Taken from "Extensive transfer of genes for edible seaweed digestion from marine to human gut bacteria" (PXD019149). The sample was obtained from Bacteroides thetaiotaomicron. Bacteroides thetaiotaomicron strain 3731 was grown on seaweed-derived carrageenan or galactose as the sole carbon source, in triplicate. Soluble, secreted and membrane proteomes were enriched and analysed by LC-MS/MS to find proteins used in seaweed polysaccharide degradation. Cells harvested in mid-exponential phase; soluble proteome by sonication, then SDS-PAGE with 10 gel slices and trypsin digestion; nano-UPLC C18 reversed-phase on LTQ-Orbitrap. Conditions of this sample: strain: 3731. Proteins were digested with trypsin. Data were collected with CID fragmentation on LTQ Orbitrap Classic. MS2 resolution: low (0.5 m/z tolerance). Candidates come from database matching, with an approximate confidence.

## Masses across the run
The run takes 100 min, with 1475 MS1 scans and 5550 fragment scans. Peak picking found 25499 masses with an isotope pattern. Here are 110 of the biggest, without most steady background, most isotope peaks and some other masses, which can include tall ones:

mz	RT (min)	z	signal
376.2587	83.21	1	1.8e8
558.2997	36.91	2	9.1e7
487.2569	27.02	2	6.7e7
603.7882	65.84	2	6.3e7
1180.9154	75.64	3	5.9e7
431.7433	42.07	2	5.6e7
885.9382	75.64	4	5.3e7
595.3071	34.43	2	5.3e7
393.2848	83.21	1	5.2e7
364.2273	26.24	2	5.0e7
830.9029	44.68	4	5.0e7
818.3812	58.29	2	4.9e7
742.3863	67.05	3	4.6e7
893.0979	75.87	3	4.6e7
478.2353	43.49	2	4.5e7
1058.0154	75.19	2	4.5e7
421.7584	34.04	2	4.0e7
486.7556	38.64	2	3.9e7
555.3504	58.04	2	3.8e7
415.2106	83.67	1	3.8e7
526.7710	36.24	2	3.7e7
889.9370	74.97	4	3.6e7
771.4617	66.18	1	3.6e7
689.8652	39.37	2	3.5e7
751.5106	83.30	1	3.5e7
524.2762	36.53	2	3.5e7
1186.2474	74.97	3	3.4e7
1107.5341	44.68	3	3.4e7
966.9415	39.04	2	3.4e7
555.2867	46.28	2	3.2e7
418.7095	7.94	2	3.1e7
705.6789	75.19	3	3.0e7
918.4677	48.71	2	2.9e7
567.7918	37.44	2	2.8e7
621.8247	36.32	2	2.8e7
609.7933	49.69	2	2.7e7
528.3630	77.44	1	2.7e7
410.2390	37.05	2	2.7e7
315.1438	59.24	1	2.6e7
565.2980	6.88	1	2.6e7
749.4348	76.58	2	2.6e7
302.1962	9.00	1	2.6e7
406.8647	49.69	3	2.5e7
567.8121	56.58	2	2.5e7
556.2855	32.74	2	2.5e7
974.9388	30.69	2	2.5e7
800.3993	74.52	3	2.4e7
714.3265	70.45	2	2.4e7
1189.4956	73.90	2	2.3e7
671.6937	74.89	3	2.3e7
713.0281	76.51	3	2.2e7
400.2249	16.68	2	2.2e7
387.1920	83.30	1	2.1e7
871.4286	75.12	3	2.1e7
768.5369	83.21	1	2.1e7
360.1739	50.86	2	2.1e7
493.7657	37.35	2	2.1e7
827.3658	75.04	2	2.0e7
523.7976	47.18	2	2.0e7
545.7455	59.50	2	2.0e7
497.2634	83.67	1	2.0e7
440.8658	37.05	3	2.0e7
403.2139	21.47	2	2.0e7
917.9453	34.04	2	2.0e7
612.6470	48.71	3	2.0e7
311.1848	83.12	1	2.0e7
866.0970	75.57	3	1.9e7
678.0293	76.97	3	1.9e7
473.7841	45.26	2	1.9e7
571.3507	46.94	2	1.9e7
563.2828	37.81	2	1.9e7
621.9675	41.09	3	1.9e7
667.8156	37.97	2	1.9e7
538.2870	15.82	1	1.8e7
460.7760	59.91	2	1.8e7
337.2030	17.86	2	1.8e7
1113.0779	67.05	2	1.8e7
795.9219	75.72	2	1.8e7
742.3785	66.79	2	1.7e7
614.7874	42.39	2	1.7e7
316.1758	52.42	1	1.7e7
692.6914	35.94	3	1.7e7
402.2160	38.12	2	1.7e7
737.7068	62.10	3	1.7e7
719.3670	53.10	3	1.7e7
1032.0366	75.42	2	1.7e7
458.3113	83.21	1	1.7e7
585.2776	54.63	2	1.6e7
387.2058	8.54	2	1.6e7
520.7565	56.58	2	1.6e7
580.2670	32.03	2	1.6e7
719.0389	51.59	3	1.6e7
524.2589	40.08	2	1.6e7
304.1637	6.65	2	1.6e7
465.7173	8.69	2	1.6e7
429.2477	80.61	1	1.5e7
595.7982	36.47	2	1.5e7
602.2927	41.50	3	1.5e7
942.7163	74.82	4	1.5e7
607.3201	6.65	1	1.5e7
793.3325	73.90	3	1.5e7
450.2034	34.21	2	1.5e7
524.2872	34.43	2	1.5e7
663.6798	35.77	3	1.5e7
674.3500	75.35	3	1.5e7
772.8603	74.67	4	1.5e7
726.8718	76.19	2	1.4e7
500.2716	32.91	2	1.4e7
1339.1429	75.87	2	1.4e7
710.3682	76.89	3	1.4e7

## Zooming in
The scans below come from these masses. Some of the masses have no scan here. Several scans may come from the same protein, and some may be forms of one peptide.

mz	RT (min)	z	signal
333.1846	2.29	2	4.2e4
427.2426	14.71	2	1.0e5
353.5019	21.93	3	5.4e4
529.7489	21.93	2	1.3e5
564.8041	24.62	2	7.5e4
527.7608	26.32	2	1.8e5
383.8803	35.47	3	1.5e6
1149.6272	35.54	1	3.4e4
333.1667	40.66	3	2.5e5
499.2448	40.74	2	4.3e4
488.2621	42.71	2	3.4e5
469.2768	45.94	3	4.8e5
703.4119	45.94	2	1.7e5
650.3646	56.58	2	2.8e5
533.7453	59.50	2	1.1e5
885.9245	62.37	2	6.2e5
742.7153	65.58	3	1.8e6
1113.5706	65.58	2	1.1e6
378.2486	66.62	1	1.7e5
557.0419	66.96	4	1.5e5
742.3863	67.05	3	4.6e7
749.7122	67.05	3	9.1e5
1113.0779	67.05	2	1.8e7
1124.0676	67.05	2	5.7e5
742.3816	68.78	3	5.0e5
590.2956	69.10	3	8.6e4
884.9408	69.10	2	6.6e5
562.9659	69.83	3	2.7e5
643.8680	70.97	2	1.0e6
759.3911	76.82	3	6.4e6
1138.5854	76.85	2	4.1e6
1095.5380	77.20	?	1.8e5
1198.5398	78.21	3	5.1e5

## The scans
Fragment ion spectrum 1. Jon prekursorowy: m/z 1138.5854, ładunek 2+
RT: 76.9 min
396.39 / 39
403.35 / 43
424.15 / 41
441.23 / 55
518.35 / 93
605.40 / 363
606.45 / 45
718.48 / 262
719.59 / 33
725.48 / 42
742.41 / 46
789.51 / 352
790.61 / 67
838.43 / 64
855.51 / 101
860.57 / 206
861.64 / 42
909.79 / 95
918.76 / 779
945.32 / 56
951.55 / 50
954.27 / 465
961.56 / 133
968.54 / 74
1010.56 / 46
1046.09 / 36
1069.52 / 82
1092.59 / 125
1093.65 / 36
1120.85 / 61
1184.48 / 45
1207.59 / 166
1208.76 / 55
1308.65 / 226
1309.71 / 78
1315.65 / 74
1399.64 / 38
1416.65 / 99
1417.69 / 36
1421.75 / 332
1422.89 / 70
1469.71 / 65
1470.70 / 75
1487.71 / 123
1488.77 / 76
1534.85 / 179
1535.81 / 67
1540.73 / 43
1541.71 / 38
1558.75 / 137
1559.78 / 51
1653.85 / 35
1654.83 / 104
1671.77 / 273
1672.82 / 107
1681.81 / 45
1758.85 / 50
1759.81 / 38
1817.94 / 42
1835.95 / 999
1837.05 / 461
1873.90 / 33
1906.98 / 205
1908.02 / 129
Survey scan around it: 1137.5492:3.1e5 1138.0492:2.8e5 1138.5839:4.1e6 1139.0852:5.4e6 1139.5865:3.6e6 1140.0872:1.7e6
Leading candidate: ANAIAPGFILTDMTAALSDEVR
Conf.: firm, 99%
Protein: 3-oxoacyl-[acyl-carrier-protein] reductase (fabG, A0A0N7IAW6)
Annotated peaks:
| m/z | ion |
|---|---|
| 403.35 | y3 |
| 518.35 | y4 |
| 605.40 | y5 |
| 718.48 | y6 |
| 789.51 | y7 |
| 860.57 | y8 |
| 961.56 | y9 |
| 1092.59 | y10 |
| 1207.59 | y11 |
| 1308.65 | y12 |
| 1421.75 | y13 |
| 1534.85 | y14 |
| 1681.81 | y15 |
| 1835.95 | y17 |
| 918.76 | y17 2+ |
| 1906.98 | y18 |
| 954.27 | y18 2+ |
| 1010.56 | y19 2+ |
| 1046.09 | y20 2+ |
| 441.23 | b5 |
| 742.41 | b8 |
| 855.51 | b9 |
| 968.54 | b10 |
| 1069.52 | b11 |
| 1315.65 | b13 |
| 1416.65 | b14 |
| 1487.71 | b15 |
| 1558.75 | b16 |
| 1671.77 | b17 |
| 1758.85 | b18 |
| 1873.90 | b19 |
| 1817.94 | y17-H2O |
| 909.79 | y17-H2O 2+ |
| 424.15 | b5-NH3 |
| 725.48 | b8-NH3 |
| 838.43 | b9-NH3 |
| 951.55 | b10-NH3 |
| 1469.71 | b15-H2O |
| 1470.70 | b15-NH3 |
| 1540.73 | b16-H2O |
| 1653.85 | b17-H2O |
| 1654.83 | b17-NH3 |
| 606.45 | y5 isotope |
| 719.59 | y6 isotope |
| 790.61 | y7 isotope |
| 861.64 | y8 isotope |
| 1093.65 | y10 isotope |
| 1208.76 | y11 isotope |
| 1309.71 | y12 isotope |
| 1417.69 | b14 isotope |
| 1422.89 | y13 isotope |
| 1488.77 | b15 isotope |
| 1535.81 | y14 isotope |
| 1541.71 | b16-H2O isotope |
| 1559.78 | b16 isotope |
| 1672.82 | b17 isotope |
| 1759.81 | b18 isotope |
| 1837.05 | y17 isotope |
| 1908.02 | y18 isotope |

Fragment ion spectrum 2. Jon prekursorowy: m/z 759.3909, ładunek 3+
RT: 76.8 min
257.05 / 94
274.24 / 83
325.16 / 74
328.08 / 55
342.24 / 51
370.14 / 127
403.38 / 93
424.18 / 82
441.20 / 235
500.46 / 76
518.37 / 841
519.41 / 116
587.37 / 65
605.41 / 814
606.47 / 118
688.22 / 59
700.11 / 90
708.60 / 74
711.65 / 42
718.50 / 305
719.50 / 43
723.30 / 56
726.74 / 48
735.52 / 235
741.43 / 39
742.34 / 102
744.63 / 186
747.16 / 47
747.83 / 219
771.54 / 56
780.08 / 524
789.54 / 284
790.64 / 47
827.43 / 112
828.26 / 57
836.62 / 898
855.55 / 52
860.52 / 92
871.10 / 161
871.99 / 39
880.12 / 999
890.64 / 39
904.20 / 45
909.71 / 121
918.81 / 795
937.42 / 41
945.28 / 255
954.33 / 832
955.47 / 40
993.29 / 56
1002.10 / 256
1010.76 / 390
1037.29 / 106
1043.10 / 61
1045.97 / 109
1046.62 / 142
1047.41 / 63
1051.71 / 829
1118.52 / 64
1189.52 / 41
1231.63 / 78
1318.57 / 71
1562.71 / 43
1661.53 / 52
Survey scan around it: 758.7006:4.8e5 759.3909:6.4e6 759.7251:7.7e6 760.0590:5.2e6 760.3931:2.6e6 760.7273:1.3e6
The same neutral mass as scan 1, in a different charge state and at about the same time. Recurring here: that scan's y5, y6, y7, y8, y17 2+, y18 2+, y19 2+ and y20 2+.
Leading candidate: ANAIAPGFILTDMTAALSDEVR
Conf.: firm, 99%
Protein: 3-oxoacyl-[acyl-carrier-protein] reductase (fabG, A0A0N7IAW6)
Annotated peaks:
| m/z | ion |
|---|---|
| 274.24 | y2 |
| 403.38 | y3 |
| 518.37 | y4 |
| 605.41 | y5 |
| 718.50 | y6 |
| 789.54 | y7 |
| 860.52 | y8 |
| 711.65 | y13 2+ |
| 918.81 | y17 2+ |
| 954.33 | y18 2+ |
| 1010.76 | y19 2+ |
| 1045.97 | y20 2+ |
| 441.20 | b5 |
| 855.55 | b9 |
| 744.63 | b15 2+ |
| 780.08 | b16 2+ |
| 836.62 | b17 2+ |
| 880.12 | b18 2+ |
| 1051.71 | b21 2+ |
| 500.46 | y4-H2O |
| 587.37 | y5-H2O |
| 909.71 | y17-H2O 2+ |
| 945.28 | y18-H2O 2+ |
| 1037.29 | y20-H2O 2+ |
| 700.11 | b14-H2O 2+ |
| 735.52 | b15-H2O 2+ |
| 871.10 | b18-H2O 2+ |
| 993.29 | b20-H2O 2+ |
| 519.41 | y4 isotope |
| 606.47 | y5 isotope |
| 719.50 | y6 isotope |
| 790.64 | y7 isotope |

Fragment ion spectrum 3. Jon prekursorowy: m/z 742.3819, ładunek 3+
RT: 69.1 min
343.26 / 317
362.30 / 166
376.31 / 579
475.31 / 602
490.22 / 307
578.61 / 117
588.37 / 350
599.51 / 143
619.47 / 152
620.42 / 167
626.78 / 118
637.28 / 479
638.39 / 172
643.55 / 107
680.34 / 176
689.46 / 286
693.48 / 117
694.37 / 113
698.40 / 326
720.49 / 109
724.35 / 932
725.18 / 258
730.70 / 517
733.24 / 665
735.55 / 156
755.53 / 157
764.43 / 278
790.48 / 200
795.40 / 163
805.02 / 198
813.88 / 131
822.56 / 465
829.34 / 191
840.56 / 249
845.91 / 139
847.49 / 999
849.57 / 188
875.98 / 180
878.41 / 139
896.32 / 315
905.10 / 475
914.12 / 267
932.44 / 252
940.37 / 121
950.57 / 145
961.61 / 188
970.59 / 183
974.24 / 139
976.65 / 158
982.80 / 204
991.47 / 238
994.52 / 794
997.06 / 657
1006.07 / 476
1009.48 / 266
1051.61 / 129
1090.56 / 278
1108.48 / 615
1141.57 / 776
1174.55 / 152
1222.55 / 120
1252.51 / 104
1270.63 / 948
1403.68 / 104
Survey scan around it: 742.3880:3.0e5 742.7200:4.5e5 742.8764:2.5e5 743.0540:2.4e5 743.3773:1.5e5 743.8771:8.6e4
Leading candidate: TLAIEAVNQSFTQSPYLTNK
Conf.: firm, 99%
Protein: DUF4136 domain-containing protein (DW011_12390, A0A0N7IAU0)
Annotated peaks:
| m/z | ion |
|---|---|
| 362.30 | y3 |
| 475.31 | y4 |
| 735.55 | y6 |
| 822.56 | y7 |
| 950.57 | y8 |
| 1051.61 | y9 |
| 643.55 | y11 2+ |
| 764.43 | y13 2+ |
| 813.88 | y14 2+ |
| 849.57 | y15 2+ |
| 914.12 | y16 2+ |
| 970.59 | y17 2+ |
| 1006.07 | y18 2+ |
| 698.40 | b7 |
| 940.37 | b9 |
| 1174.55 | b11 |
| 1403.68 | b13 |
| 875.98 | b16 2+ |
| 620.42 | y5-H2O |
| 755.53 | y13-H2O 2+ |
| 840.56 | y15-H2O 2+ |
| 961.61 | y17-H2O 2+ |
| 680.34 | b7-H2O |
| 795.40 | b8-NH3 |
| 693.48 | b13-H2O 2+ |
| 974.24 | b18-H2O 2+ |
| 932.44 | b17 2+ or y8-H2O |

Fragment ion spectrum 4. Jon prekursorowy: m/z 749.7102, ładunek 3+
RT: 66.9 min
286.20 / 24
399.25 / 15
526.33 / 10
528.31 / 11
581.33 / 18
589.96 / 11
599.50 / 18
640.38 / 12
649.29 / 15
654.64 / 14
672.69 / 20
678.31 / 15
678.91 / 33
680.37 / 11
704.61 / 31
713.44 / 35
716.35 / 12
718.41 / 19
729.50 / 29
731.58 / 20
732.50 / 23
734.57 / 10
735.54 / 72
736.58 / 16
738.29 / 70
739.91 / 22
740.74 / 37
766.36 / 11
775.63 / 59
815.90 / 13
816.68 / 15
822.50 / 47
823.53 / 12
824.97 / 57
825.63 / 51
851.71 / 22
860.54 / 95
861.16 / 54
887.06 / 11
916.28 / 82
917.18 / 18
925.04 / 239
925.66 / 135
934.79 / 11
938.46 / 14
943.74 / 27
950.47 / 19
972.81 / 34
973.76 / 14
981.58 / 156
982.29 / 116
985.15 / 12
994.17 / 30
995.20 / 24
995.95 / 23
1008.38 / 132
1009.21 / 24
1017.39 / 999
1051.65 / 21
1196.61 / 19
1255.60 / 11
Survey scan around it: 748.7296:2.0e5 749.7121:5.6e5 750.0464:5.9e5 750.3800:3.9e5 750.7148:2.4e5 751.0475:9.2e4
Leading candidate: no peptide assigned

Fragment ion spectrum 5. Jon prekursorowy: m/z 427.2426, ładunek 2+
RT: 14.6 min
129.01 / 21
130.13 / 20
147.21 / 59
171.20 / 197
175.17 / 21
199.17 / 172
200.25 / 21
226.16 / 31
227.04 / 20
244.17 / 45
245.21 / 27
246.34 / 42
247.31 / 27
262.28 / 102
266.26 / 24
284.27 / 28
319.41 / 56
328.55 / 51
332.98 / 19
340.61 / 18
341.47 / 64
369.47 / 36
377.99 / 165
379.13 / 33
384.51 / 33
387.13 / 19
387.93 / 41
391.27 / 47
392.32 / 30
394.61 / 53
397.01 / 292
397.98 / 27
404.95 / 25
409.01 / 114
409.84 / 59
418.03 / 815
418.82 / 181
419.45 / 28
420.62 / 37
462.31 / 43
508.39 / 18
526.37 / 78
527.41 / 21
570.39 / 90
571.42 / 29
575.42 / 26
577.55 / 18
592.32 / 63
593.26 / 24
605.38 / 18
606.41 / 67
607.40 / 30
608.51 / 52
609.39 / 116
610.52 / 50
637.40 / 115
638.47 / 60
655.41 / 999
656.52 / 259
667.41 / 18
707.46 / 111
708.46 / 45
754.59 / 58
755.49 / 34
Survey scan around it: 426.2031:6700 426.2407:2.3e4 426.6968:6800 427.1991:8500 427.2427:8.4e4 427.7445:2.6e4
Leading candidate: VVEEIHK
Conf.: firm, 99%
Protein: 3-oxoacyl-[acyl-carrier-protein] reductase (fabG, A0A0N7IAW6)
Annotated peaks:
| m/z | ion |
|---|---|
| 147.21 | y1 |
| 284.27 | y2 |
| 526.37 | y4 |
| 655.41 | y5 |
| 377.99 | y6 2+ |
| 199.17 | b2 |
| 570.39 | b5 |
| 707.46 | b6 |
| 266.26 | y2-H2O |
| 508.39 | y4-H2O |
| 637.40 | y5-H2O |
| 171.20 | a2 |
| 418.03 | p-H2O 2+ |
| 527.41 | y4 isotope |
| 571.42 | b5 isotope |
| 656.52 | y5 isotope |
| 708.46 | b6 isotope |

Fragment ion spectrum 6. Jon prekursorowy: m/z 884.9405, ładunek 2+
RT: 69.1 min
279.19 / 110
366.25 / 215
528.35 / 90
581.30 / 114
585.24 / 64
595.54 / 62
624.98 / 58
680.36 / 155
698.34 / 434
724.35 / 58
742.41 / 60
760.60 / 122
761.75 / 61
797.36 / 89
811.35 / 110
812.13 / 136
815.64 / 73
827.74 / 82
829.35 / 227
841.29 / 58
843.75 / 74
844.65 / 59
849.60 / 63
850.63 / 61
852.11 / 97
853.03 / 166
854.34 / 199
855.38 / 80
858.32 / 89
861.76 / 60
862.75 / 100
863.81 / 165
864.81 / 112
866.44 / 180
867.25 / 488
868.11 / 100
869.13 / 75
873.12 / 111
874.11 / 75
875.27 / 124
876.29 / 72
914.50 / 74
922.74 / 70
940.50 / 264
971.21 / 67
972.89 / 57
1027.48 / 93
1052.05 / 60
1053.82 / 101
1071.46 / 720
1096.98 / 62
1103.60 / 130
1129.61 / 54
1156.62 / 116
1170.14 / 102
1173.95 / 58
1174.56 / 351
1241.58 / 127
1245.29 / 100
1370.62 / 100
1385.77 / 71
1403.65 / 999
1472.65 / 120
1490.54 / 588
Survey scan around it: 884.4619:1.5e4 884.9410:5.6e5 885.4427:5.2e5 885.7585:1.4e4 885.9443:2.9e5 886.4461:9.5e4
Relative to scan 3, this peptide measures about 456.26 Da lighter. The peaks in common include that scan's b7, b9, b11 and b13. Shifted by that mass: that scan's y6 to 279.19 (y2 here), y7 to 366.25 (y3 here).
Leading candidate: TLAIEAVNQSFTQSPY
Conf.: firm, 99%
Protein: DUF4136 domain-containing protein (DW011_12390, A0A0N7IAU0)
Annotated peaks:
| m/z | ion |
|---|---|
| 279.19 | y2 |
| 366.25 | y3 |
| 742.41 | y6 |
| 829.35 | y7 |
| 1071.46 | y9 |
| 1241.58 | y11 |
| 1370.62 | y12 |
| 528.35 | b5 |
| 698.34 | b7 |
| 940.50 | b9 |
| 1027.48 | b10 |
| 1174.56 | b11 |
| 1403.65 | b13 |
| 1490.54 | b14 |
| 724.35 | y6-H2O |
| 811.35 | y7-H2O |
| 581.30 | b6-H2O |
| 680.36 | b7-H2O |
| 1156.62 | b11-H2O |
| 1385.77 | b13-H2O |
| 1472.65 | b14-H2O |

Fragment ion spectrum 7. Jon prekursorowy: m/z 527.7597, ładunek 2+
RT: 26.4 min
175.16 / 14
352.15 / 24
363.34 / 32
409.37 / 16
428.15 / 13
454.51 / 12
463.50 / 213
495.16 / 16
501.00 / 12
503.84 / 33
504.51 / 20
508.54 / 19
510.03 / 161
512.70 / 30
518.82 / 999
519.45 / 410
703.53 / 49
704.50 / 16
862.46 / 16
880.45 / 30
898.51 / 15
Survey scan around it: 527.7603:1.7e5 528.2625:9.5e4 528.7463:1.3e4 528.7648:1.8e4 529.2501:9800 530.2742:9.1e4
Leading candidate: no peptide assigned

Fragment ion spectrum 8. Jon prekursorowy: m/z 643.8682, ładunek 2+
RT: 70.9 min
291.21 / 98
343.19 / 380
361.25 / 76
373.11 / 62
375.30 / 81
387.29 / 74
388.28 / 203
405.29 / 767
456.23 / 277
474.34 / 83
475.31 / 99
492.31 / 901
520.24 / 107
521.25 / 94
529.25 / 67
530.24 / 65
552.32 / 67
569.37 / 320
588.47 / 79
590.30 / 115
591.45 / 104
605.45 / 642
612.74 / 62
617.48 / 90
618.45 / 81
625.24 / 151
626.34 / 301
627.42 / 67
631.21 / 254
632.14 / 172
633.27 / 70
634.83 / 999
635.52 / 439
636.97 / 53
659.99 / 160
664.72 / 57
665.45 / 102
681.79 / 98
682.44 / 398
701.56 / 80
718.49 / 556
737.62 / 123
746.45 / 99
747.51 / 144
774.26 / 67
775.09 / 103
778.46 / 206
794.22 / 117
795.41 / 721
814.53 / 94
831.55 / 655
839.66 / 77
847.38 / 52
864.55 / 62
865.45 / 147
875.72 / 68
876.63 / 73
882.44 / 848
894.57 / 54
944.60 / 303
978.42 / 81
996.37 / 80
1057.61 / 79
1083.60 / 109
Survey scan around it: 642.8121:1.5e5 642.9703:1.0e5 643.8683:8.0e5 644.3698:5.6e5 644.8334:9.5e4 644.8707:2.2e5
Leading candidate: NDLLLLISNSGK
Conf.: firm, 99%
Protein: Putative sugar isomerase SIS-domain protein (kdsD, A0A0P0FKS7)
Annotated peaks:
| m/z | ion |
|---|---|
| 291.21 | y3 |
| 405.29 | y4 |
| 492.31 | y5 |
| 605.45 | y6 |
| 718.49 | y7 |
| 831.55 | y8 |
| 944.60 | y9 |
| 1057.61 | y10 |
| 343.19 | b3 |
| 456.23 | b4 |
| 569.37 | b5 |
| 682.44 | b6 |
| 795.41 | b7 |
| 882.44 | b8 |
| 1083.60 | b10 |
| 387.29 | y4-H2O |
| 388.28 | y4-NH3 |
| 474.34 | y5-H2O |
| 475.31 | y5-NH3 |
| 588.47 | y6-NH3 |
| 701.56 | y7-NH3 |
| 814.53 | y8-NH3 |
| 552.32 | b5-NH3 |
| 665.45 | b6-NH3 |
| 778.46 | b7-NH3 |
| 864.55 | b8-H2O |
| 865.45 | b8-NH3 |
| 634.83 | p-H2O 2+ |

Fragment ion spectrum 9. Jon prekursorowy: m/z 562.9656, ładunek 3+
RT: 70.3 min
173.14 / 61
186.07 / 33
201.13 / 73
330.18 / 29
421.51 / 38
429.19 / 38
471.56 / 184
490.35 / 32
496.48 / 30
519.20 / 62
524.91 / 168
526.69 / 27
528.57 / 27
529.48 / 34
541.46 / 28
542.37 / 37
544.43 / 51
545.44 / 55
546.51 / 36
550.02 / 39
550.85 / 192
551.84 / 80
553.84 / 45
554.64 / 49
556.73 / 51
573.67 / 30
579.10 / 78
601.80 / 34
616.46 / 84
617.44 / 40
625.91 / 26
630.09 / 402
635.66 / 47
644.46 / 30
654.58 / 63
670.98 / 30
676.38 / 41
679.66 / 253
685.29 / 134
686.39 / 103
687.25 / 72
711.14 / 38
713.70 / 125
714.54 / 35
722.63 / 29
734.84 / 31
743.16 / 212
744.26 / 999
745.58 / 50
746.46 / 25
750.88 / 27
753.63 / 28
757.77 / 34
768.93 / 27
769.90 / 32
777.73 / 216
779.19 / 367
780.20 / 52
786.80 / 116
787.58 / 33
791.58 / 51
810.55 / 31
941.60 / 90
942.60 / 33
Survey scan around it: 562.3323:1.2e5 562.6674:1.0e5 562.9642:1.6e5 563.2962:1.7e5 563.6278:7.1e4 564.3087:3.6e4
Leading candidate: no reliable match

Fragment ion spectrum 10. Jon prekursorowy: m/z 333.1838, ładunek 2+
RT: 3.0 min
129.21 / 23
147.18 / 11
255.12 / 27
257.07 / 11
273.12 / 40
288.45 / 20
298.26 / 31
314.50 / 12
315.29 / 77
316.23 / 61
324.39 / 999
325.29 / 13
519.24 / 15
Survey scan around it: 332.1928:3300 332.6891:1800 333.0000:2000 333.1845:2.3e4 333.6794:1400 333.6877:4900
Leading candidate: no peptide assigned

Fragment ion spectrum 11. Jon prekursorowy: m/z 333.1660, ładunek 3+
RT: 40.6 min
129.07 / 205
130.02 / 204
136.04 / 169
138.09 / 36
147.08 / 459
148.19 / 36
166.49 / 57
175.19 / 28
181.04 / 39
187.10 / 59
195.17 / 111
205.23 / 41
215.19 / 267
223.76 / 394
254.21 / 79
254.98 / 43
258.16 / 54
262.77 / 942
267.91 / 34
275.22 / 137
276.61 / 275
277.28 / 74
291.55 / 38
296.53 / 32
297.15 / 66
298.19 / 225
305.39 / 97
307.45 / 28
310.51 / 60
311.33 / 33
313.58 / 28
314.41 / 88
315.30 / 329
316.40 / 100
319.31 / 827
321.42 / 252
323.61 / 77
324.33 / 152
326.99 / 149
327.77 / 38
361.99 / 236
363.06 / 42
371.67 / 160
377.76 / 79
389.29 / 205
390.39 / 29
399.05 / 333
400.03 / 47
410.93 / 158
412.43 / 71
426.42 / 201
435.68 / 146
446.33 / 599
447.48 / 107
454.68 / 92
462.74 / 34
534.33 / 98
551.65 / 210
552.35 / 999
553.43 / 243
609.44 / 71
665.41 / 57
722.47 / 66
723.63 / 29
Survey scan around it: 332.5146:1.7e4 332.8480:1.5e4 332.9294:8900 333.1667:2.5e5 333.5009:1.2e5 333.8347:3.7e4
Leading candidate: HHGGYLGEK
Conf.: firm, 99%
Protein: Putative sugar isomerase SIS-domain protein (kdsD, A0A0P0FKS7)
Annotated peaks:
| m/z | ion |
|---|---|
| 147.08 | y1 |
| 446.33 | y4 |
| 223.76 | y4 2+ |
| 609.44 | y5 |
| 305.39 | y5 2+ |
| 275.22 | b2 |
| 389.29 | b4 |
| 195.17 | b4 2+ |
| 552.35 | b5 |
| 276.61 | b5 2+ |
| 665.41 | b6 |
| 722.47 | b7 |
| 361.99 | b7 2+ |
| 426.42 | b8 2+ |
| 315.30 | y3-H2O |
| 534.33 | b5-H2O |
| 324.33 | b6-H2O 2+ |
| 136.04 | imm. Y |
| 390.39 | b4 isotope |
| 447.48 | y4 isotope |
| 553.43 | b5 isotope |
| 723.63 | b7 isotope |

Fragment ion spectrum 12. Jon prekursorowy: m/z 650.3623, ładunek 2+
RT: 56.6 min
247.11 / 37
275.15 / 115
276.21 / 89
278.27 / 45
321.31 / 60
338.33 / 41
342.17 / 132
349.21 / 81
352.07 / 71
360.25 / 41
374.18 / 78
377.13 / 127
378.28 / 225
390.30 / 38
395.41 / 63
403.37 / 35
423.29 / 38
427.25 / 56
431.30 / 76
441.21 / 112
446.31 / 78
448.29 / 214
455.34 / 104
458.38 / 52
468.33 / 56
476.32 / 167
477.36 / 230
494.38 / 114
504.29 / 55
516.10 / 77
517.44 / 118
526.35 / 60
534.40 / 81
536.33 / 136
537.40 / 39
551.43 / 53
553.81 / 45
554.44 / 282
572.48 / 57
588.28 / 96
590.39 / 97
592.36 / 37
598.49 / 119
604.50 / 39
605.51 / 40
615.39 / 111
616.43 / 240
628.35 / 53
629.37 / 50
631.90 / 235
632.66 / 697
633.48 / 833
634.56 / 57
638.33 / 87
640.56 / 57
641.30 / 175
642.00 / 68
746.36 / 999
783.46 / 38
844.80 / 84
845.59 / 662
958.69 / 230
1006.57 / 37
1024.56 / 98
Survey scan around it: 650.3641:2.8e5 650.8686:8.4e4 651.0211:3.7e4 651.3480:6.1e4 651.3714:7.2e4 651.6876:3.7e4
Leading candidate: IDILVNN(deam)AGITR
Conf.: good, 85%
Protein: 3-oxoacyl-[acyl-carrier-protein] reductase (fabG, A0A0N7IAW6)
Annotated peaks:
| m/z | ion |
|---|---|
| 446.31 | y4 |
| 517.44 | y5 |
| 632.66 | y6 |
| 746.36 | y7 |
| 845.59 | y8 |
| 423.29 | y8 2+ |
| 958.69 | y9 |
| 342.17 | b3 |
| 455.34 | b4 |
| 554.44 | b5 |
| 783.46 | b7 |
| 1024.56 | b10 |
| 615.39 | y6-NH3 |
| 1006.57 | b10-H2O |
| 427.25 | a4 |
| 526.35 | a5 |
| 640.56 | a6 |
| 536.33 | b5-H2O or y10 2+ |
| 641.30 | p-H2O 2+ |

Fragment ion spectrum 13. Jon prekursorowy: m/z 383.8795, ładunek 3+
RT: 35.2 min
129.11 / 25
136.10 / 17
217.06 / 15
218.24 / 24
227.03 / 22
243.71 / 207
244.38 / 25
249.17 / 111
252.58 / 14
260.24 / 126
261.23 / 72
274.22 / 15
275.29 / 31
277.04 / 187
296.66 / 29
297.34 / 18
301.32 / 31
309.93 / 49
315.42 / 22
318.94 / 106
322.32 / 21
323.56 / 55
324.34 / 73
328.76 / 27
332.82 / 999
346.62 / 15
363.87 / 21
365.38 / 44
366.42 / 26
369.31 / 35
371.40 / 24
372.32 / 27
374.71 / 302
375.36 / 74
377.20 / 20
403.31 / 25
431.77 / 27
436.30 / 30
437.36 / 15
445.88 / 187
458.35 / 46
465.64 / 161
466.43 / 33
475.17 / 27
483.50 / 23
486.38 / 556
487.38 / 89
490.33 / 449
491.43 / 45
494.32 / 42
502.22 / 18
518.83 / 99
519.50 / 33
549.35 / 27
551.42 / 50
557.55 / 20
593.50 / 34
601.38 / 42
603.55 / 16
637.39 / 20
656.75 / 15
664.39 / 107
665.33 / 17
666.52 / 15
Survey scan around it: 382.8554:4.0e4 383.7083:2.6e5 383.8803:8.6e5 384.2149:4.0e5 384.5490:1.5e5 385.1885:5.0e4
Leading candidate: LAHNLDPELK
Conf.: firm, 99%
Protein: Putative sugar isomerase SIS-domain protein (kdsD, A0A0P0FKS7)
Annotated peaks:
| m/z | ion |
|---|---|
| 260.24 | y2 |
| 486.38 | y4 |
| 243.71 | y4 2+ |
| 601.38 | y5 |
| 301.32 | y5 2+ |
| 483.50 | y8 2+ |
| 518.83 | y9 2+ |
| 322.32 | b3 |
| 436.30 | b4 |
| 549.35 | b5 |
| 664.39 | b6 |
| 332.82 | b6 2+ |
| 445.88 | b8 2+ |
| 487.38 | y4 isotope |
| 665.33 | b6 isotope |

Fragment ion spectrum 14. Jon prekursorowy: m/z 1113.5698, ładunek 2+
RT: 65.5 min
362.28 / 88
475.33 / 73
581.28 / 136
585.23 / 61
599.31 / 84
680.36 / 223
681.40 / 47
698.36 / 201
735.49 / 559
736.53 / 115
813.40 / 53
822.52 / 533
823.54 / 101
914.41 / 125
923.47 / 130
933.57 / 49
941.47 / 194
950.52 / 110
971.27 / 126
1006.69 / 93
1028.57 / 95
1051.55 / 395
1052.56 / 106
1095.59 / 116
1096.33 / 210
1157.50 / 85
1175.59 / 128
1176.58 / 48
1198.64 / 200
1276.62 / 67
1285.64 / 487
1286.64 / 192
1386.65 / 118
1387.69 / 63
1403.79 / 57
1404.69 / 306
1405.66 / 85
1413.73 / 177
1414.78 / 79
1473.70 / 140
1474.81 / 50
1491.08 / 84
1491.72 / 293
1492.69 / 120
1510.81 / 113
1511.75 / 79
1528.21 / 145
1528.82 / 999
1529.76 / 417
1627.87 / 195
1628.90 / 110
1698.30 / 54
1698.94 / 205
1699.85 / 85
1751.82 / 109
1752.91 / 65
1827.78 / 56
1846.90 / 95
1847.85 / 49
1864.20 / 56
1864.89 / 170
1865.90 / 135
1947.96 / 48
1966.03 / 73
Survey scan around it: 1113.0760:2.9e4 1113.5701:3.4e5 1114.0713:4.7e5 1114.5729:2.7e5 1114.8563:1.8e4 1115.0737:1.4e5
Against scan 3, this peptide measures about 1.00 Da heavier. Shared peaks include that scan's b7, y3, y4, y6, y7, y8, y9 and y16 2+.
Leading candidate: TLAIEAVN(deam)QSFTQSPYLTNK
Conf.: good, 95%
Protein: DUF4136 domain-containing protein (DW011_12390, A0A0N7IAU0)
Annotated peaks:
| m/z | ion |
|---|---|
| 362.28 | y3 |
| 475.33 | y4 |
| 735.49 | y6 |
| 822.52 | y7 |
| 950.52 | y8 |
| 1051.55 | y9 |
| 1198.64 | y10 |
| 1285.64 | y11 |
| 1413.73 | y12 |
| 1528.82 | y13 |
| 1627.87 | y14 |
| 1698.94 | y15 |
| 1827.78 | y16 |
| 914.41 | y16 2+ |
| 971.27 | y17 2+ |
| 1006.69 | y18 2+ |
| 599.31 | b6 |
| 698.36 | b7 |
| 813.40 | b8 |
| 941.47 | b9 |
| 1028.57 | b10 |
| 1175.59 | b11 |
| 1276.62 | b12 |
| 1404.69 | b13 |
| 1491.72 | b14 |
| 1751.82 | b16 |
| 1864.89 | b17 |
| 1966.03 | b18 |
| 933.57 | y8-NH3 |
| 1510.81 | y13-H2O |
| 581.28 | b6-H2O |
| 680.36 | b7-H2O |
| 923.47 | b9-H2O |
| 1157.50 | b11-H2O |
| 1386.65 | b13-H2O |
| 1473.70 | b14-H2O |
| 1846.90 | b17-H2O |
| 1947.96 | b18-H2O |
| 736.53 | y6 isotope |
| 823.54 | y7 isotope |
| 1052.56 | y9 isotope |
| 1176.58 | b11 isotope |
| 1286.64 | y11 isotope |
| 1405.66 | b13 isotope |
| 1414.78 | y12 isotope |
| 1492.69 | b14 isotope |
| 1529.76 | y13 isotope |
| 1628.90 | y14 isotope |
| 1699.85 | y15 isotope |
| 1752.91 | b16 isotope |
| 1865.90 | b17 isotope |

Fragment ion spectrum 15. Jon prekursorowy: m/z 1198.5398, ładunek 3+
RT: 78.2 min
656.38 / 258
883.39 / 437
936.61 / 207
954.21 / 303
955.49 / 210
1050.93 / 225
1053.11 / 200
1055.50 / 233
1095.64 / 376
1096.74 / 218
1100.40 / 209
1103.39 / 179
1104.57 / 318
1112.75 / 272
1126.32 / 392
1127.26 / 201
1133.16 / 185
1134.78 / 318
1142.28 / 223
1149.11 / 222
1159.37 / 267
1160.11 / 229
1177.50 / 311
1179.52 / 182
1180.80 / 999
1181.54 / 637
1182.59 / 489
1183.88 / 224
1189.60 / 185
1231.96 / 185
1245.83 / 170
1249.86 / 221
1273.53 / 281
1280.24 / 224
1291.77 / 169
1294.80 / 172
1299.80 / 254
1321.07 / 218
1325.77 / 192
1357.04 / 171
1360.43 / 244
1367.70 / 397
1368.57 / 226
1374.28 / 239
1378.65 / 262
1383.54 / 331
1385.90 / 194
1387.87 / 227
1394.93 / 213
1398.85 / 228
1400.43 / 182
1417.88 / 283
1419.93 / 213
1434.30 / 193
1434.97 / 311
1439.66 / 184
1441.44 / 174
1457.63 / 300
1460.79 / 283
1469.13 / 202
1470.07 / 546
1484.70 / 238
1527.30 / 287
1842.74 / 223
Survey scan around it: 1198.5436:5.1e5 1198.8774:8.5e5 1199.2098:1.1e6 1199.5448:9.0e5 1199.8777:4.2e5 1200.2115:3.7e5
Leading candidate: GGTPEDVANIATFLASDMSSYVSGQVIQVDGGM(ox)NM(ox)
Conf.: good, 90%
Protein: 3-oxoacyl-[acyl-carrier-protein] reductase (fabG, A0A0N7IAW6)
Annotated peaks:
| m/z | ion |
|---|---|
| 883.39 | y8 |
| 1095.64 | y10 |
| 1367.70 | y13 |
| 1273.53 | b13 |
| 1457.63 | b15 |
| 1299.80 | b26 2+ |
| 1470.07 | b29 2+ |
| 1527.30 | b30 2+ |
| 1055.50 | b21-H2O 2+ |
| 656.38 | b7 or y6 |
| 1460.79 | b29-H2O 2+ or y28-H2O 2+ |
| 1096.74 | y10 isotope |
| 1368.57 | y13 isotope |

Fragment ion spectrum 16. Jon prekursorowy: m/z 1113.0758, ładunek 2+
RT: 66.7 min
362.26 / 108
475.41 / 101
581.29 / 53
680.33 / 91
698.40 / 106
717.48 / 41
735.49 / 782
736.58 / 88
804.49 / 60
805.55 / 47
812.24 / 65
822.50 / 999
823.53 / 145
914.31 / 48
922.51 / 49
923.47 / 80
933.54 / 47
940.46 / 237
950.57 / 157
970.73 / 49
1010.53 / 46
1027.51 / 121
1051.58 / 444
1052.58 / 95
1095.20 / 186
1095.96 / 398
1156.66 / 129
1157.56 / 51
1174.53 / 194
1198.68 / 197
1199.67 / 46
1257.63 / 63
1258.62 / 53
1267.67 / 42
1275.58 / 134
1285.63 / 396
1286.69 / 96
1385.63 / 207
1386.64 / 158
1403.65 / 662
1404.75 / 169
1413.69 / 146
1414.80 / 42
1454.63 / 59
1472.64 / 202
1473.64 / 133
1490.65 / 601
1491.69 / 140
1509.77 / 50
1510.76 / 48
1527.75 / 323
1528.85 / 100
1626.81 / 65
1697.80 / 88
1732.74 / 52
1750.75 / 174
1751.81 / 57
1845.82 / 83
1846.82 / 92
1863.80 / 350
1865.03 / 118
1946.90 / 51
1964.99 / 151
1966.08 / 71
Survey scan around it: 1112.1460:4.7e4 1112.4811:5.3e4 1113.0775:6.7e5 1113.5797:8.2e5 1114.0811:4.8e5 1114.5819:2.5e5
Same neutral mass as scan 3, at another charge, but 2 min earlier. Shared peaks include that scan's y3, y4, y6, y7, y8, y9, y16 2+ and y17 2+.
Leading candidate: TLAIEAVNQSFTQSPYLTNK
Conf.: firm, 99%
Protein: DUF4136 domain-containing protein (DW011_12390, A0A0N7IAU0)
Annotated peaks:
| m/z | ion |
|---|---|
| 362.26 | y3 |
| 475.41 | y4 |
| 735.49 | y6 |
| 822.50 | y7 |
| 950.57 | y8 |
| 1051.58 | y9 |
| 1198.68 | y10 |
| 1285.63 | y11 |
| 1413.69 | y12 |
| 1527.75 | y13 |
| 1626.81 | y14 |
| 1697.80 | y15 |
| 914.31 | y16 2+ |
| 970.73 | y17 2+ |
| 698.40 | b7 |
| 812.24 | b8 |
| 940.46 | b9 |
| 1027.51 | b10 |
| 1174.53 | b11 |
| 1275.58 | b12 |
| 1403.65 | b13 |
| 1490.65 | b14 |
| 1750.75 | b16 |
| 1863.80 | b17 |
| 1964.99 | b18 |
| 717.48 | y6-H2O |
| 804.49 | y7-H2O |
| 933.54 | y8-NH3 |
| 1267.67 | y11-H2O |
| 1509.77 | y13-H2O |
| 581.29 | b6-H2O |
| 680.33 | b7-H2O |
| 922.51 | b9-H2O |
| 923.47 | b9-NH3 |
| 1010.53 | b10-NH3 |
| 1156.66 | b11-H2O |
| 1257.63 | b12-H2O |
| 1385.63 | b13-H2O |
| 1472.64 | b14-H2O |
| 1732.74 | b16-H2O |
| 1845.82 | b17-H2O |
| 1946.90 | b18-H2O |
| 736.58 | y6 isotope |
| 823.53 | y7 isotope |
| 1052.58 | y9 isotope |
| 1199.67 | y10 isotope |
| 1286.69 | y11 isotope |
| 1404.75 | b13 isotope |
| 1414.80 | y12 isotope |
| 1473.64 | b14-H2O isotope |
| 1491.69 | b14 isotope |
| 1528.85 | y13 isotope |
| 1751.81 | b16 isotope |
| 1846.82 | b17-H2O isotope |
| 1966.08 | b18 isotope |

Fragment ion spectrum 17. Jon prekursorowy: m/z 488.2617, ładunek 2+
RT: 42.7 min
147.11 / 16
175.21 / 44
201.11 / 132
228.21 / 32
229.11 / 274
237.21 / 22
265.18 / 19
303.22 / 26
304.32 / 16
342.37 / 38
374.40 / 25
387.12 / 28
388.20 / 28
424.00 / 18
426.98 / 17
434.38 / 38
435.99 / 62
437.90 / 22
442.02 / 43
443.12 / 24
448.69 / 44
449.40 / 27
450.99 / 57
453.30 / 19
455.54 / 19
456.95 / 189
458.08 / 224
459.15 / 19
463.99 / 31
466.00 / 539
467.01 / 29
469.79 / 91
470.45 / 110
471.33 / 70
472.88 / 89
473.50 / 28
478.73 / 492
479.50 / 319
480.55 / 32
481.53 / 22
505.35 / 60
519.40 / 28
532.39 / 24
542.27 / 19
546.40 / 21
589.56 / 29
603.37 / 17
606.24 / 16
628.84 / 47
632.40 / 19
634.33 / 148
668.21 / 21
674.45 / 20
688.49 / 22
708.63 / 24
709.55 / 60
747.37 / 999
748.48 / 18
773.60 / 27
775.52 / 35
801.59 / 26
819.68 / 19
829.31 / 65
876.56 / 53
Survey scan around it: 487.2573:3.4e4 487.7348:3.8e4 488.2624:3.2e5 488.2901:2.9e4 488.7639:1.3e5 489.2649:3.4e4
Leading candidate: VELEAMGVK
Conf.: firm, 99%
Protein: 3-oxoacyl-[acyl-carrier-protein] reductase (fabG, A0A0N7IAW6)
Annotated peaks:
| m/z | ion |
|---|---|
| 303.22 | y3 |
| 434.38 | y4 |
| 505.35 | y5 |
| 634.33 | y6 |
| 747.37 | y7 |
| 876.56 | y8 |
| 229.11 | b2 |
| 342.37 | b3 |
| 228.21 | y2-H2O |
| 201.11 | a2 |
| 748.48 | y7 isotope |

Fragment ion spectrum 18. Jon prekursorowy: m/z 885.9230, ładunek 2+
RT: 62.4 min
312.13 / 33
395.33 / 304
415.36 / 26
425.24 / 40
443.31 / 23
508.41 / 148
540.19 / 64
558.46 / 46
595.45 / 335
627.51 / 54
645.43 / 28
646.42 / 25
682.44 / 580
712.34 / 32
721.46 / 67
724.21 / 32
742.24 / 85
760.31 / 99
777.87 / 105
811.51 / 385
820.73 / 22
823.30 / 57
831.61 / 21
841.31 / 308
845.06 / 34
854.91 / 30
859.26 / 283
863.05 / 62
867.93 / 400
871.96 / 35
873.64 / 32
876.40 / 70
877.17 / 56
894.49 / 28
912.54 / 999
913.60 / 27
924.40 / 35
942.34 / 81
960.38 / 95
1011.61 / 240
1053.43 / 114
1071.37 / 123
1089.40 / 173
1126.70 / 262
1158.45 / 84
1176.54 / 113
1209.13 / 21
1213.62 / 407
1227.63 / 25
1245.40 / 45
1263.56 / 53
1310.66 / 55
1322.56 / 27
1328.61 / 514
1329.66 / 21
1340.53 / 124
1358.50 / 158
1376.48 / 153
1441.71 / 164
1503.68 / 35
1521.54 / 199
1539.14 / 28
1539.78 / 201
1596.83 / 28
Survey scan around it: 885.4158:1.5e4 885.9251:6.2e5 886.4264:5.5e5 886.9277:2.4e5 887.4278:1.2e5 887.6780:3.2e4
Leading candidate: ESLLDSDVTESSLYGR
Conf.: firm, 99%
Protein: Uncharacterized protein (KHY35_06995, A0A943DTQ6)
Annotated peaks:
| m/z | ion |
|---|---|
| 395.33 | y3 |
| 508.41 | y4 |
| 595.45 | y5 |
| 682.44 | y6 |
| 811.51 | y7 |
| 912.54 | y8 |
| 1011.61 | y9 |
| 1126.70 | y10 |
| 1213.62 | y11 |
| 1328.61 | y12 |
| 1441.71 | y13 |
| 721.46 | y13 2+ |
| 777.87 | y14 2+ |
| 443.31 | b4 |
| 558.46 | b5 |
| 645.43 | b6 |
| 760.31 | b7 |
| 859.26 | b8 |
| 960.38 | b9 |
| 1089.40 | b10 |
| 1176.54 | b11 |
| 1263.56 | b12 |
| 1376.48 | b13 |
| 1539.78 | b14 |
| 1596.83 | b15 |
| 894.49 | y8-H2O |
| 1310.66 | y12-H2O |
| 312.13 | b3-H2O |
| 425.24 | b4-H2O |
| 540.19 | b5-H2O |
| 627.51 | b6-H2O |
| 742.24 | b7-H2O |
| 942.34 | b9-H2O |
| 1071.37 | b10-H2O |
| 1158.45 | b11-H2O |
| 1358.50 | b13-H2O |
| 415.36 | a4 |
| 913.60 | y8 isotope |
| 1329.66 | y12 isotope |

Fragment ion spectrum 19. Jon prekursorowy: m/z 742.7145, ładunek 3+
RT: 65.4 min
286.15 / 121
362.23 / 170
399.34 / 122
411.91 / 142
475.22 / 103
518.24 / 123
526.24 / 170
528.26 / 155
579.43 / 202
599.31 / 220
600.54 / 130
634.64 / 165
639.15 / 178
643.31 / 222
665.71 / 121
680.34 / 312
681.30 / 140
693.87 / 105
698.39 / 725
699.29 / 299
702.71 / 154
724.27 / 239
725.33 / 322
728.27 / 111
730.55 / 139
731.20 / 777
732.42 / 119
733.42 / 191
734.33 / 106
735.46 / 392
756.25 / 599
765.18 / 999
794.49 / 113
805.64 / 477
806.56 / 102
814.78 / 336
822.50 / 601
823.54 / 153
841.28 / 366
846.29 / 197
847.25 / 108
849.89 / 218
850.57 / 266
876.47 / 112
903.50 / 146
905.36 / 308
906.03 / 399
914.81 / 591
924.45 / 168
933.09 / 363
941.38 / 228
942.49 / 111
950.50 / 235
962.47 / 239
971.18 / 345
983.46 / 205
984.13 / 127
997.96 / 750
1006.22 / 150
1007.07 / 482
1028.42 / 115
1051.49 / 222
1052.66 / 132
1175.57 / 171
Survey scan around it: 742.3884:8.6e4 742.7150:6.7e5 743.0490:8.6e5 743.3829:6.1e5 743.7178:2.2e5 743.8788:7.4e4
The same neutral mass as scan 14, at another charge and at about the same time. Recurring here: that scan's y3, y4, y6, y7, y8, y9, y16 2+ and y17 2+.
Leading candidate: TLAIEAVN(deam)QSFTQSPYLTNK
Conf.: tentative, 60%
Lower-ranked matches: TLAIEAVNQ(deam)SFTQSPYLTNK, tentative, 40%
Protein: DUF4136 domain-containing protein (DW011_12390, A0A0N7IAU0)
Annotated peaks (top candidate):
| m/z | ion |
|---|---|
| 362.23 | y3 |
| 475.22 | y4 |
| 735.46 | y6 |
| 822.50 | y7 |
| 411.91 | y7 2+ |
| 950.50 | y8 |
| 1051.49 | y9 |
| 526.24 | y9 2+ |
| 643.31 | y11 2+ |
| 765.18 | y13 2+ |
| 814.78 | y14 2+ |
| 849.89 | y15 2+ |
| 914.81 | y16 2+ |
| 971.18 | y17 2+ |
| 286.15 | b3 |
| 399.34 | b4 |
| 528.26 | b5 |
| 599.31 | b6 |
| 698.39 | b7 |
| 941.38 | b9 |
| 1028.42 | b10 |
| 1175.57 | b11 |
| 639.15 | b12 2+ |
| 702.71 | b13 2+ |
| 876.47 | b16 2+ |
| 933.09 | b17 2+ |
| 983.46 | b18 2+ |
| 680.34 | b7-H2O |
| 579.43 | b11-H2O 2+ |
| 693.87 | b13-H2O 2+ |
| 681.30 | b7-H2O isotope |
| 699.29 | b7 isotope |
| 823.54 | y7 isotope |
| 942.49 | b9 isotope |
| 1052.66 | y9 isotope |

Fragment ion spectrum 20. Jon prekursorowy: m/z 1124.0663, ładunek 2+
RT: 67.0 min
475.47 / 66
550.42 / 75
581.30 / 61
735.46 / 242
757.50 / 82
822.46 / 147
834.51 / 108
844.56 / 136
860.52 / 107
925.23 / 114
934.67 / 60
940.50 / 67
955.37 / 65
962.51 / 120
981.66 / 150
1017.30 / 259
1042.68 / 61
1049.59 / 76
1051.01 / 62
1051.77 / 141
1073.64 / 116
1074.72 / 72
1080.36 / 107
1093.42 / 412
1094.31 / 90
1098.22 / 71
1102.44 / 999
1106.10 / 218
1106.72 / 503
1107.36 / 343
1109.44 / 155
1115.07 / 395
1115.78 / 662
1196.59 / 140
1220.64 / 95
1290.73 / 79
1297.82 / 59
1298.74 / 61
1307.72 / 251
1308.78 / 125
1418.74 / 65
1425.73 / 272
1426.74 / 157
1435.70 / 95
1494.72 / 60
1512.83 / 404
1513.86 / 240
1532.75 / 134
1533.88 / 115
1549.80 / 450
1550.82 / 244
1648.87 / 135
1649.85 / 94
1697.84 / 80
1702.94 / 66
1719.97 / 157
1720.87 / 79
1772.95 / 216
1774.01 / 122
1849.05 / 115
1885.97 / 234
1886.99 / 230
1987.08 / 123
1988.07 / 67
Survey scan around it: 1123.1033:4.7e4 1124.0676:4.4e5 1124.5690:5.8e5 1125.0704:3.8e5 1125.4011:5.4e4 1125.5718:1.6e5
Leading candidate: no confident match

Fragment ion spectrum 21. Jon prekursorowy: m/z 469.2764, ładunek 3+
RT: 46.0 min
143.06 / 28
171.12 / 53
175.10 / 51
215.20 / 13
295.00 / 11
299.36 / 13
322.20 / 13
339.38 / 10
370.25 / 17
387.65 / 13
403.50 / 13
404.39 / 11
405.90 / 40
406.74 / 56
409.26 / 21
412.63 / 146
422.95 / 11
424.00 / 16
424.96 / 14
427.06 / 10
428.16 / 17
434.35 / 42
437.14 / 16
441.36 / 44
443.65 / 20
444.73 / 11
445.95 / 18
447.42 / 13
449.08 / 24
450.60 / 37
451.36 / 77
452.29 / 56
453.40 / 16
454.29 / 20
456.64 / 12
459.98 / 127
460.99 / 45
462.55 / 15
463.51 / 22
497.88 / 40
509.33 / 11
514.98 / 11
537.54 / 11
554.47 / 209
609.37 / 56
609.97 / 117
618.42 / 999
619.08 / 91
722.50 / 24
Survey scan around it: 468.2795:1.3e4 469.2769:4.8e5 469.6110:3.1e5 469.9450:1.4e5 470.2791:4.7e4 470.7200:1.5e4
Leading candidate: AVQLIVEQIHQK
Conf.: good, 90%
Protein: Putative sugar isomerase SIS-domain protein (kdsD, A0A0P0FKS7)
Annotated peaks:
| m/z | ion |
|---|---|
| 554.47 | y9 2+ |
| 618.42 | y10 2+ |
| 412.63 | b4 or y3 |

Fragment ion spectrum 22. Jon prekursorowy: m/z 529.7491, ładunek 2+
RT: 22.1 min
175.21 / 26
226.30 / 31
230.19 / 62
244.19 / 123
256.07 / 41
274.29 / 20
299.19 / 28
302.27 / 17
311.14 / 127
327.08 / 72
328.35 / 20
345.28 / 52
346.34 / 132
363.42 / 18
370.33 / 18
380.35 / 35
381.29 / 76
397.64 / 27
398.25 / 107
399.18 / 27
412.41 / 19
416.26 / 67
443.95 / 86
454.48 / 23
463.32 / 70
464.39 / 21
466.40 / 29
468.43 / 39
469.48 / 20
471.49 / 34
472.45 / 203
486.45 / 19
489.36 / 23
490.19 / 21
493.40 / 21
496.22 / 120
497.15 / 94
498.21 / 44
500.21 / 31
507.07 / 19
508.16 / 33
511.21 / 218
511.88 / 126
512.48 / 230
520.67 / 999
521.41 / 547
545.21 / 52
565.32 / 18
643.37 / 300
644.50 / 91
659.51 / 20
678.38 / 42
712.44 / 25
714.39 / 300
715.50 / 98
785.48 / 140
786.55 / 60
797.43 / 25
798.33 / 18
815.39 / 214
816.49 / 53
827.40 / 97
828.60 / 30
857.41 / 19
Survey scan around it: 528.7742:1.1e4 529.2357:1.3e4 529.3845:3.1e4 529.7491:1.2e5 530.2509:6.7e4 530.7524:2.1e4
Leading candidate: N(deam)GTAAFDHPK
Conf.: firm, 98%
Protein: Uncharacterized protein (KHY35_06995, A0A943DTQ6)
Annotated peaks:
| m/z | ion |
|---|---|
| 244.19 | y2 |
| 381.29 | y3 |
| 496.22 | y4 |
| 643.37 | y5 |
| 714.39 | y6 |
| 785.48 | y7 |
| 443.95 | y8 2+ |
| 472.45 | y9 2+ |
| 274.29 | b3 |
| 345.28 | b4 |
| 416.26 | b5 |
| 678.38 | b7 |
| 815.39 | b8 |
| 256.07 | b3-H2O |
| 327.08 | b4-H2O |
| 398.25 | b5-H2O |
| 545.21 | b6-H2O |
| 797.43 | b8-H2O |
| 520.67 | p-H2O 2+ |
| 644.50 | y5 isotope |
| 715.50 | y6 isotope |
| 786.55 | y7 isotope |
| 816.49 | b8 isotope |

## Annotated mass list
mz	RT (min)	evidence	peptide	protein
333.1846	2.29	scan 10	unknown	-
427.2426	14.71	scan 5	VVEEIHK	fabG
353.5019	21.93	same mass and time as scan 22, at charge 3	N(deam)GTAAFDHPK	Uncharacterized protein (A0A943DTQ6)
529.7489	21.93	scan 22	N(deam)GTAAFDHPK	Uncharacterized protein (A0A943DTQ6)
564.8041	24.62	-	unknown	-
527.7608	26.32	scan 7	unknown	-
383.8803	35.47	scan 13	LAHNLDPELK	kdsD
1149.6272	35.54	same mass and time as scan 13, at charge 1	LAHNLDPELK	kdsD
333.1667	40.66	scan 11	HHGGYLGEK	kdsD
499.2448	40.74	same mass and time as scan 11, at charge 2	HHGGYLGEK	kdsD
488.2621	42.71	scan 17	VELEAMGVK	fabG
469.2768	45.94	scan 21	AVQLIVEQIHQK	kdsD
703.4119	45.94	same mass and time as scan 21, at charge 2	AVQLIVEQIHQK	kdsD
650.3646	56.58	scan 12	IDILVNN(deam)AGITR	fabG
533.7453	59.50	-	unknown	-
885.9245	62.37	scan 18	ESLLDSDVTESSLYGR	Uncharacterized protein (A0A943DTQ6)
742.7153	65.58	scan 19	TLAIEAVN(deam)QSFTQSPYLTNK (site uncertain)	DUF4136 domain-containing protein (A0A0N7IAU0)
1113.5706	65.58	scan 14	TLAIEAVN(deam)QSFTQSPYLTNK	DUF4136 domain-containing protein (A0A0N7IAU0)
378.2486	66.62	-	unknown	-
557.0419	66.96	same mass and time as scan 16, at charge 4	TLAIEAVNQSFTQSPYLTNK	DUF4136 domain-containing protein (A0A0N7IAU0)
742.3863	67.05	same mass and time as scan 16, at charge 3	TLAIEAVNQSFTQSPYLTNK	DUF4136 domain-containing protein (A0A0N7IAU0)
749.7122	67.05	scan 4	unknown	-
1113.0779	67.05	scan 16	TLAIEAVNQSFTQSPYLTNK	DUF4136 domain-containing protein (A0A0N7IAU0)
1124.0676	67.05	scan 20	unknown	-
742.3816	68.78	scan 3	TLAIEAVNQSFTQSPYLTNK	DUF4136 domain-containing protein (A0A0N7IAU0)
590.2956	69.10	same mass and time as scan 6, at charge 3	TLAIEAVNQSFTQSPY	DUF4136 domain-containing protein (A0A0N7IAU0)
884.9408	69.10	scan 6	TLAIEAVNQSFTQSPY	DUF4136 domain-containing protein (A0A0N7IAU0)
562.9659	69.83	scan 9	unknown	-
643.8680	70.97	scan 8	NDLLLLISNSGK	kdsD
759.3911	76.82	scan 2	ANAIAPGFILTDMTAALSDEVR	fabG
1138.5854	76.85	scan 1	ANAIAPGFILTDMTAALSDEVR	fabG
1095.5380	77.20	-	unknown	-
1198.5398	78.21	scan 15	GGTPEDVANIATFLASDMSSYVSGQVIQVDGGM(ox)NM(ox)	fabG

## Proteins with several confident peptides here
- Scans 1, 2, 5, 12, 15 and 17: 5 peptides of 3-oxoacyl-[acyl-carrier-protein] reductase (fabG, A0A0N7IAW6). These scans cover residues 49-57, 74-80, 85-96, 181-202 and 214-248 of its 248 residues.
- Scans 3, 6, 14, 16 and 19: 2 peptides of DUF4136 domain-containing protein (DW011_12390, A0A0N7IAU0). These scans cover residues 191-210 of its 210 residues.
- Scans 8, 11, 13 and 21: 4 peptides of Putative sugar isomerase SIS-domain protein (kdsD, A0A0P0FKS7). These scans cover residues 28-39, 88-99, 109-118 and 186-194 of its 201 residues.
- Scans 18 and 22: 2 peptides of Uncharacterized protein (KHY35_06995, A0A943DTQ6). These scans cover residues 102-117 and 145-154 of its 173 residues.